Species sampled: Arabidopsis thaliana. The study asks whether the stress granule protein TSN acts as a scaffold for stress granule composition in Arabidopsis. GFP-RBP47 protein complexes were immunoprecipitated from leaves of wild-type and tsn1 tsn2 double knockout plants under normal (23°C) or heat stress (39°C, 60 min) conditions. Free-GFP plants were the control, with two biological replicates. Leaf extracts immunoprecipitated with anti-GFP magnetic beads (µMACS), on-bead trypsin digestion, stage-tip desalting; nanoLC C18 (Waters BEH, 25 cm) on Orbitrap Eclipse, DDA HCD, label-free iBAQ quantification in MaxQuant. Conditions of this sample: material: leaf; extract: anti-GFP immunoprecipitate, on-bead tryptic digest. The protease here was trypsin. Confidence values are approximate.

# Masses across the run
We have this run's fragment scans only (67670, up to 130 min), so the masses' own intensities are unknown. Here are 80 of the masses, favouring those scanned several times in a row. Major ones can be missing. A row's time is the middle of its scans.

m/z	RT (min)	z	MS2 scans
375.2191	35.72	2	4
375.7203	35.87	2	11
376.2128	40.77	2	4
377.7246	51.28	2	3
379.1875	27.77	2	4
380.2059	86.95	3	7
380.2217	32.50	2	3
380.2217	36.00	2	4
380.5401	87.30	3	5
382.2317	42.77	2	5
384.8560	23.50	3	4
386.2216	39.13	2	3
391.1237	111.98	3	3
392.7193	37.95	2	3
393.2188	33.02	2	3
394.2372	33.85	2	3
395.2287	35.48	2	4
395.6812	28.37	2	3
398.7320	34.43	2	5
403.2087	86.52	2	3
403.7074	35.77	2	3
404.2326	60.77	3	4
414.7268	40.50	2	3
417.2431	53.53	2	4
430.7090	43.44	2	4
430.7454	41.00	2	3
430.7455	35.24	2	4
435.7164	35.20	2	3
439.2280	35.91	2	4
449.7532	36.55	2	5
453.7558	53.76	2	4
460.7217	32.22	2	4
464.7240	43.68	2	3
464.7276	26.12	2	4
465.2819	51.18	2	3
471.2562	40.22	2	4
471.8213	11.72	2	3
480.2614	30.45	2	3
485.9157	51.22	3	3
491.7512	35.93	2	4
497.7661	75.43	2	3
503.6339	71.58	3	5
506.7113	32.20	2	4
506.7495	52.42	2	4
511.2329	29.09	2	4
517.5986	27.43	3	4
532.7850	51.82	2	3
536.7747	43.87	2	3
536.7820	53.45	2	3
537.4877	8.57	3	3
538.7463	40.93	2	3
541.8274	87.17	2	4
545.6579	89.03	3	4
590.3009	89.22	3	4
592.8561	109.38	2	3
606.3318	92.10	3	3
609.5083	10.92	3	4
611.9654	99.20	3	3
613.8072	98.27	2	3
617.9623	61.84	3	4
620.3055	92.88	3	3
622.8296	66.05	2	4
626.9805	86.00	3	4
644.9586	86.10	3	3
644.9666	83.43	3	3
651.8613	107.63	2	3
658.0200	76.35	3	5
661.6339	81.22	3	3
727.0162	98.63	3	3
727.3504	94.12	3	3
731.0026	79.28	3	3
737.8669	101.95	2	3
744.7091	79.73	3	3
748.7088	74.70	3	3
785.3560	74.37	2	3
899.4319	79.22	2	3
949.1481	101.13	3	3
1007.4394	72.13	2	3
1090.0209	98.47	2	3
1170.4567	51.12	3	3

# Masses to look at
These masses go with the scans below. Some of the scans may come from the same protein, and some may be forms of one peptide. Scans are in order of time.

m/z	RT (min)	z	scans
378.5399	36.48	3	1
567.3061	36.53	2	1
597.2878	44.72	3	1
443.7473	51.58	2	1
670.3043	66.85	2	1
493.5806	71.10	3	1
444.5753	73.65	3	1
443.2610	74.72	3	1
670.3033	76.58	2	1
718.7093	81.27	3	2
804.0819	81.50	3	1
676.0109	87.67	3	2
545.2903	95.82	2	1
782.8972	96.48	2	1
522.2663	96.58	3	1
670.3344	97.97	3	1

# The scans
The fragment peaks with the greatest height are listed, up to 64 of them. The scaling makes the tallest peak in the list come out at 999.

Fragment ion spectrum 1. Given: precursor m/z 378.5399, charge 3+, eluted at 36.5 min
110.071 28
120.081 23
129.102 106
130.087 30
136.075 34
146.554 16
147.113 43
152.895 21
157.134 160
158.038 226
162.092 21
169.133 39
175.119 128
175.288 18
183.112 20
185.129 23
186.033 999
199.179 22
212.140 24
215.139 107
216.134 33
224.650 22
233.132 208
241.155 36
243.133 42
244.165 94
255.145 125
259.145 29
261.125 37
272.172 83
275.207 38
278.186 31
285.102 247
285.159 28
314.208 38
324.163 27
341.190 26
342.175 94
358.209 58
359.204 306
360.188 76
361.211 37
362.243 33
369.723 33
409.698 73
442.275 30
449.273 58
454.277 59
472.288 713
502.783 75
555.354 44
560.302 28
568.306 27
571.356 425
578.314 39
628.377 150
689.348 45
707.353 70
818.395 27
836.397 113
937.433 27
Peptide matches: {"ALLEEESSKK": 0.90}
From: Zinc finger CCCH domain-containing protein 21 (At2g20280, Q9SK74)
Marked peaks:
y1 +K: 147.113
y2 +K: 275.207
y3 +S: 362.243
y4 +S: 449.273
y5 +E: 578.314
y6 +E: 707.353
y7 +E: 836.397
b2 +AL: 185.129
y1-H2O: 129.102
y1-NH3: 130.087
y4-H2O 2+: 216.134
y5-H2O: 560.302
y6-H2O: 689.348
y7-H2O: 818.395
y7-H2O 2+: 409.698
a2: 157.134

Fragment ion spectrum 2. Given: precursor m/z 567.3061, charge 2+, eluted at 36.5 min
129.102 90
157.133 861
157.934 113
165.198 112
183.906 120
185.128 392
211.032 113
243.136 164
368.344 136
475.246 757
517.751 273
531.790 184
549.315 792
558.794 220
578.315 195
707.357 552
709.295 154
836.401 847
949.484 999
Same neutral mass as scan 1, at another charge and at about the same time. Shared peaks include scan 1's b2, y5, y6 and y7.
Peptide matches: {"ALLEEESSKK": 0.99}
From: Zinc finger CCCH domain-containing protein 21 (At2g20280, Q9SK74)
Marked peaks:
y5: 578.315
y6 +E: 707.357
y7 +E: 836.401
y8 +L: 949.484
y8 2+: 475.246
y9 2+ +L: 531.790
b2 +AL: 185.128
y1-H2O: 129.102
a2: 157.133
precursor-NH3 2+: 558.794
internal LE: 243.136

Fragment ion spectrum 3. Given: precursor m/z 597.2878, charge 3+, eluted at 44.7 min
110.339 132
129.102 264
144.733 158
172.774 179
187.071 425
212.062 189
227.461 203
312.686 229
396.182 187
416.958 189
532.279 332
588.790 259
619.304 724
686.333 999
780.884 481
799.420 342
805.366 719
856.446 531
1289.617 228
Peptide matches: {"KLEAEDLGEGESEQQK": 0.90}
From: DEAD-box ATP-dependent RNA helicase 5 (RH5, Q9C551)
Marked peaks:
y4: 532.279
y5 +S: 619.304
y7 +GE: 805.366
b6: 686.333
b7 +L: 799.420
b8 +G: 856.446
y1-H2O: 129.102
internal GE: 187.071

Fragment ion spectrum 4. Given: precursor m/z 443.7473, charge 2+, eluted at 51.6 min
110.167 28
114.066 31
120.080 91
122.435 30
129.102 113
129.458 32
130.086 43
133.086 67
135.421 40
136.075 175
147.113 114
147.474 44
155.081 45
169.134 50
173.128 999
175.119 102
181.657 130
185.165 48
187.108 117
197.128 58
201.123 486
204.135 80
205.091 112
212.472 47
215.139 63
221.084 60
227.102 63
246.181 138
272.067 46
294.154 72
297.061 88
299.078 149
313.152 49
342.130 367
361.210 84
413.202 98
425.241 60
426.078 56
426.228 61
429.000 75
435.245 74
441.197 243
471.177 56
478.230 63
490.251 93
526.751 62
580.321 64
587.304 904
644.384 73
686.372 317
Peptide matches: {"SLVPEDVK": 0.99}
From: Large ribosomal subunit protein uL15y (RPL27AB, Q9LR33) (or a close relative)
Marked peaks:
y1 +K: 147.113
y2 +V: 246.181
y3 +D: 361.210
y4 +E: 490.251
y5 +P: 587.304
y5 2+: 294.154
y6 +V: 686.372
b2 +SL: 201.123
y1-H2O: 129.102
y1-NH3: 130.086
a2: 173.128
internal VP-CO: 169.134
internal VP: 197.128
internal PE: 227.102
internal PED: 342.130
internal VPED: 441.197

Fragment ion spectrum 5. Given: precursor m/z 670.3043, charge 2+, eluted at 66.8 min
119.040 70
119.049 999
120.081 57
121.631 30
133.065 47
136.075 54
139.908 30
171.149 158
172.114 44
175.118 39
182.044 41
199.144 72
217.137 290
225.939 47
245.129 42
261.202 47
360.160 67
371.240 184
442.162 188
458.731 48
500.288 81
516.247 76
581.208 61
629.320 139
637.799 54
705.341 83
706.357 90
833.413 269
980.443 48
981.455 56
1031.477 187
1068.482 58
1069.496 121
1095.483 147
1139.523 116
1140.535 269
Peptide matches: {"MLDM[Oxidation]GFEEPVR": 0.99}
From: DEAD-box ATP-dependent RNA helicase 5 (RH5, Q9C551)
Marked peaks:
y1 +R: 175.118
y3 +PV: 371.240
y4 +E: 500.288
y5 +E: 629.320
y7 +GF: 833.413
y8 +M[Oxidation]: 980.443
y9 +D: 1095.483
b2 +ML: 245.129
b3 +D: 360.160
y9-CH4SO: 1031.477
a2: 217.137
Imm-F: 120.081

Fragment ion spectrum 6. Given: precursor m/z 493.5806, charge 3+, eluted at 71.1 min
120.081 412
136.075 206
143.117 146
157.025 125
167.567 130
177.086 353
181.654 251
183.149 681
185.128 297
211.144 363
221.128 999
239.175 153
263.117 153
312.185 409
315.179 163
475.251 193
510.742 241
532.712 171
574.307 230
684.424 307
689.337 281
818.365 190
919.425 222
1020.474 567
Peptide matches: {"TFPLTTEDYVHR": 0.90}
From: DEAD-box ATP-dependent RNA helicase 5 (RH5, Q9C551)
Marked peaks:
y4: 574.307
y5 +D: 689.337
y6 +E: 818.365
y7 +T: 919.425
y8 +T: 1020.474
y8 2+: 510.742
a2: 221.128
internal PL-CO: 183.149
internal PL: 211.144
Imm-F: 120.081
Imm-Y: 136.075

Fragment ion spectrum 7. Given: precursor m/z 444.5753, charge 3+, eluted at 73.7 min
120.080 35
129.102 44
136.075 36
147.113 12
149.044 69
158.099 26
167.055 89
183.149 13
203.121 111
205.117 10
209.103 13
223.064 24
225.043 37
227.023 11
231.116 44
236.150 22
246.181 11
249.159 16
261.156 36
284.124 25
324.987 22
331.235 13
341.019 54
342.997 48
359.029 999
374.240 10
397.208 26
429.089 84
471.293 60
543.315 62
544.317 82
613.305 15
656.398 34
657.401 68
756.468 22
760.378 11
Peptide matches: {"GVAHTFFTPLNK": 0.90}
From: DEAD-box ATP-dependent RNA helicase 5 (RH5, Q9C551)
Marked peaks:
y1 +K: 147.113
y2 +N: 261.156
y3 +L: 374.240
y4 +P: 471.293
y4 2+: 236.150
b6: 613.305
b7 +F: 760.378
a2: 129.102
Imm-F: 120.080

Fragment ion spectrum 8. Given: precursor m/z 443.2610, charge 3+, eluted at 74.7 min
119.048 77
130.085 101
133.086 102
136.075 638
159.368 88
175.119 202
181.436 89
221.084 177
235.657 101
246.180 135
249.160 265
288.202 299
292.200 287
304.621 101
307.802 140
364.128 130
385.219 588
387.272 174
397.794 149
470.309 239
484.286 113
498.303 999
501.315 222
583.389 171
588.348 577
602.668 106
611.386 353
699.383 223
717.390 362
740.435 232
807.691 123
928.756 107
Peptide matches: {"LRDLIESNVLR": 0.99}
From: DEAD-box ATP-dependent RNA helicase 5 (RH5, Q9C551)
Marked peaks:
y1 +R: 175.119
y2 +L: 288.202
y3 +V: 387.272
y4 +N: 501.315
y5 +S: 588.348
y6 +E: 717.390
b3 +LRD: 385.219
b4 +L: 498.303
b5 +I: 611.386
b6 +E: 740.435
y4-NH3: 484.286
y6-H2O: 699.383
a4: 470.309
a5: 583.389

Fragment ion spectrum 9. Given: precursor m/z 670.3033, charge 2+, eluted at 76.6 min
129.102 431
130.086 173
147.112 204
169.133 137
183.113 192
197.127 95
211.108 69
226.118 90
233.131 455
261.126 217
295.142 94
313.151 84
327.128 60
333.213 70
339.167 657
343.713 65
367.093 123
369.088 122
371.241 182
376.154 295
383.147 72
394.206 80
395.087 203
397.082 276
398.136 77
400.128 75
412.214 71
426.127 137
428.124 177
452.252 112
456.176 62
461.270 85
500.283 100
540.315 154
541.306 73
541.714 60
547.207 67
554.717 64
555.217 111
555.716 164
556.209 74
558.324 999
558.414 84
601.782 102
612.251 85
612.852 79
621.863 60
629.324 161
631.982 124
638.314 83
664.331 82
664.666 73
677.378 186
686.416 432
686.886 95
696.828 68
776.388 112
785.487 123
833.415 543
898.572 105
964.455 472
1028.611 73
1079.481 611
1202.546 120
Same precursor as scan 5, but 10 min later. A modification may sit on another residue here, which would move the fragments between the two sites. Recurring here: scan 5's y3, y4, y5 and y7.
Peptide matches: {"M[Oxidation]LDMGFEEPVR": 0.99}
From: DEAD-box ATP-dependent RNA helicase 5 (RH5, Q9C551)
Marked peaks:
y3 +PVR: 371.241
y4 +E: 500.283
y5 +E: 629.324
y6 +F: 776.388
y7 +G: 833.415
y8 +M: 964.455
y9 +D: 1079.481
b2 +M[Oxidation]L: 261.126
b3 +D: 376.154
b2-CH4SO: 197.127
a2: 233.131

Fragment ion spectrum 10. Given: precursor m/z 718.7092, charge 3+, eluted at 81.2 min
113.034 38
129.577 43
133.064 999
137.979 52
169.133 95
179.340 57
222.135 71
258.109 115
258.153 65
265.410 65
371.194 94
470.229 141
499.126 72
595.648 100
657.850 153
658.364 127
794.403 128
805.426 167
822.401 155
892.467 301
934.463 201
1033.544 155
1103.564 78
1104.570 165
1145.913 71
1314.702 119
Peptide matches: {"QELPVSGEPLAVESPMTNKK": 0.90}
From: DEAD-box ATP-dependent RNA helicase 5 (RH5, Q9C551)
Marked peaks:
y7: 805.426
y8 +E: 934.463
y9 +V: 1033.544
y10 +A: 1104.570
y12 +PL: 1314.702
y12 2+: 657.850
y15 2+ +SGE: 794.403
y17 2+ +PV: 892.467
b2 +QE: 258.109
b3 +L: 371.194
b8-H2O: 822.401
b11-H2O: 1103.564

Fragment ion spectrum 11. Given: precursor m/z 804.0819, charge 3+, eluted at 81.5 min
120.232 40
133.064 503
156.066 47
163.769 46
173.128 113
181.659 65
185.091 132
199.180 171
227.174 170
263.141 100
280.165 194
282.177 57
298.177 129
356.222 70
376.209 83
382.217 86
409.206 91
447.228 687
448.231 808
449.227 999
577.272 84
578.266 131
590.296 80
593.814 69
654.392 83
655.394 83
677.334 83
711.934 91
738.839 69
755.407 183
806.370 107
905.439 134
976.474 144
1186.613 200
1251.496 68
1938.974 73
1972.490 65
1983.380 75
Peptide matches: {"AGQKQELPVSGEPLAVESPMTNK": 0.90}
From: DEAD-box ATP-dependent RNA helicase 5 (RH5, Q9C551)
Marked peaks:
y5: 590.296
y6 +S: 677.334
y7 +E: 806.370
y8 +V: 905.439
y9 +A: 976.474
y11 +PL: 1186.613
y11 2+: 593.814
b7: 755.407

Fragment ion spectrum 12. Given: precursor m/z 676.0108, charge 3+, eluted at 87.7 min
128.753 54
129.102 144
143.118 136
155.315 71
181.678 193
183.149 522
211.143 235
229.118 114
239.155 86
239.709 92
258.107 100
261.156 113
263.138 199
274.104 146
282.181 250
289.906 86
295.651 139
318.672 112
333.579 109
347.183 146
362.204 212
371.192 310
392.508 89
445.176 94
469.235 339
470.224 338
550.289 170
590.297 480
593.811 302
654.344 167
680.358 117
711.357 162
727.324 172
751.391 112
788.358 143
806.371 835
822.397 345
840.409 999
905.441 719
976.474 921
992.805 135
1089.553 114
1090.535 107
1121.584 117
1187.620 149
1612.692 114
Against scan 10, this peptide measures about 128.10 Da lighter. Recurring here: that scan's b2 and b3. Shifted by that mass, divided by the ion's charge: that scan's y8 to 806.371 (y7 here), y9 to 905.441 (y8 here), y10 to 976.474 (y9 here), y12 2+ to 593.811 (y11 2+ here).
Peptide matches: {"QELPVSGEPLAVESPMTNK": 0.99}
From: DEAD-box ATP-dependent RNA helicase 5 (RH5, Q9C551)
Marked peaks:
y2 +NK: 261.156
y3 +T: 362.204
y5 +PM: 590.297
y5 2+: 295.651
y7 +ES: 806.371
y8 +V: 905.441
y9 +A: 976.474
y10 +L: 1089.553
y11 2+ +P: 593.811
b2 +QE: 258.107
b3 +L: 371.192
b6 +PVS: 654.344
b8 +GE: 840.409
b11 +PLA: 1121.584
y1-H2O: 129.102
y7-H2O: 788.358
b5-NH3: 550.289
b8-H2O: 822.397
internal LP-CO: 183.149
internal LP: 211.143
internal VE: 229.118
internal SGE: 274.104
internal PLA: 282.181
internal ESPM: 445.176
internal PVSGE: 470.224

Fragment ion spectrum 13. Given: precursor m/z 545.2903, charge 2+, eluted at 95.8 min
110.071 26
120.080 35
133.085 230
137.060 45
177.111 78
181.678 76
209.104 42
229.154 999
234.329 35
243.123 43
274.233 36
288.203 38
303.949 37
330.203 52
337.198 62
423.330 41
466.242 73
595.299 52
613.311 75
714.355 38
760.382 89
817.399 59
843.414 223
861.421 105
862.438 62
Against scan 7, this peptide measures about 242.14 Da lighter. Shared peaks include scan 7's b6 and b7. Moved by the same mass: scan 7's y4 to 229.154 (y2 here).
Peptide matches: {"GVAHTFFTPL": 0.99}
From: DEAD-box ATP-dependent RNA helicase 5 (RH5, Q9C551)
Marked peaks:
y2 +PL: 229.154
y3 +T: 330.203
y7: 862.438
b5: 466.242
b6 +F: 613.311
b7 +F: 760.382
b8 +T: 861.421
b6-H2O: 595.299
b8-H2O: 843.414
internal AH: 209.104
Imm-H: 110.071
Imm-F: 120.080

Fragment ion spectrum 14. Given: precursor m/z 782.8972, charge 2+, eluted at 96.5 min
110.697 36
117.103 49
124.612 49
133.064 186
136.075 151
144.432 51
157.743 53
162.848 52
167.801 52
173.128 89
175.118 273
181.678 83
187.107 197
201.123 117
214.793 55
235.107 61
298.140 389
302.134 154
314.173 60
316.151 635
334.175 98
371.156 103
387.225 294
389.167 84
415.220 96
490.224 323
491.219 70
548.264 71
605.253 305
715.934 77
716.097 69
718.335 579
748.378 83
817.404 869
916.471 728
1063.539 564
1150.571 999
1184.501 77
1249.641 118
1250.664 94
Peptide matches: {"LSDVSFVVLDEADR": 0.99}
From: DEAD-box ATP-dependent RNA helicase 5 (RH5, Q9C551)
Marked peaks:
y1 +R: 175.118
y4 +EAD: 490.224
y5 +D: 605.253
y6 +L: 718.335
y7 +V: 817.404
y8 +V: 916.471
y9 +F: 1063.539
y10 +S: 1150.571
y11 +V: 1249.641
b2 +LS: 201.123
b3 +D: 316.151
b4 +V: 415.220
b7 +SFV: 748.378
b3-H2O: 298.140
a2: 173.128
a4: 387.225
internal VS: 187.107
internal SF: 235.107
internal SDV: 302.134
internal VSF: 334.175
internal SDVS: 389.167

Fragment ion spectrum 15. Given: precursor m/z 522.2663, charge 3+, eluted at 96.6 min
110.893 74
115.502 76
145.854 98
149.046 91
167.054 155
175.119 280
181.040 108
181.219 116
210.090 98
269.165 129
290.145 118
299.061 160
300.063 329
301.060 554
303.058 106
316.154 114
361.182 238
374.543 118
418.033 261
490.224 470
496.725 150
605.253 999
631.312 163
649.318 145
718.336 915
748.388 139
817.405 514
Same neutral mass as scan 14, in a different charge state and at about the same time. The peaks in common include that scan's b3, b7, y1, y4, y5, y6 and y7.
Peptide matches: {"LSDVSFVVLDEADR": 0.99}
From: DEAD-box ATP-dependent RNA helicase 5 (RH5, Q9C551)
Marked peaks:
y1 +R: 175.119
y2 +D: 290.145
y3 +A: 361.182
y4 +E: 490.224
y5 +D: 605.253
y6 +L: 718.336
y7 +V: 817.405
b3 +LSD: 316.154
b6 +VSF: 649.318
b7 +V: 748.388
b6-H2O: 631.312

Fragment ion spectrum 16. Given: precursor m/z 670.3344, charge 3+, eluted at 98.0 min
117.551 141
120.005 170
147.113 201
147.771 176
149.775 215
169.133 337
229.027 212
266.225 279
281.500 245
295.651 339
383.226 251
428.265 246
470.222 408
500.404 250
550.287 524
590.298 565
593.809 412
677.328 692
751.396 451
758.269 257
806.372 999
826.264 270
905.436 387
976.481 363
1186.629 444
Relative to scan 12, this peptide measures about 17.03 Da lighter. The peaks in common include scan 12's y5, y5 2+, y7, y8, y9 and y11 2+.
Peptide matches: {"[Gln->pyro-Glu]-QELPVSGEPLAVESPMTNK": 0.90}
From: DEAD-box ATP-dependent RNA helicase 5 (RH5, Q9C551)
Marked peaks:
y1 +K: 147.113
y5: 590.298
y5 2+: 295.651
y6 +S: 677.328
y7 +E: 806.372
y8 +V: 905.436
y9 +A: 976.481
y11 +PL: 1186.629
y11 2+: 593.809
b5: 550.287
internal PVSGE: 470.222

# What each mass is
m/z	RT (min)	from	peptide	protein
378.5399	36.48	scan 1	ALLEEESSKK	At2g20280
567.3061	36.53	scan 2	ALLEEESSKK	At2g20280
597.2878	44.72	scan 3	KLEAEDLGEGESEQQK	RH5
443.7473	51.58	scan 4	SLVPEDVK	RPL27AB (or a close relative)
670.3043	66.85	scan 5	MLDM[Oxidation]GFEEPVR	RH5
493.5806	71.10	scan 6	TFPLTTEDYVHR	RH5
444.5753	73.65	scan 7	GVAHTFFTPLNK	RH5
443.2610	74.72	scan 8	LRDLIESNVLR	RH5
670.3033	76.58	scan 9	M[Oxidation]LDMGFEEPVR	RH5
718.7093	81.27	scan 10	QELPVSGEPLAVESPMTNKK	RH5
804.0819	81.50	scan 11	AGQKQELPVSGEPLAVESPMTNK	RH5
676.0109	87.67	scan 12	QELPVSGEPLAVESPMTNK	RH5
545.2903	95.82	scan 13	GVAHTFFTPL	RH5
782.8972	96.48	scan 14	LSDVSFVVLDEADR	RH5
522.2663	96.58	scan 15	LSDVSFVVLDEADR	RH5
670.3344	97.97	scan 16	[Gln->pyro-Glu]-QELPVSGEPLAVESPMTNK	RH5

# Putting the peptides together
- Scans 3, 5, 6, 7, 8, 9, 10, 11, 12, 13, 14, 15 and 16: 10 peptides of DEAD-box ATP-dependent RNA helicase 5 (RH5, Q9C551). These scans cover residues 2-25, 84-99, 252-287, 442-453 and 464-475 of its 537 residues.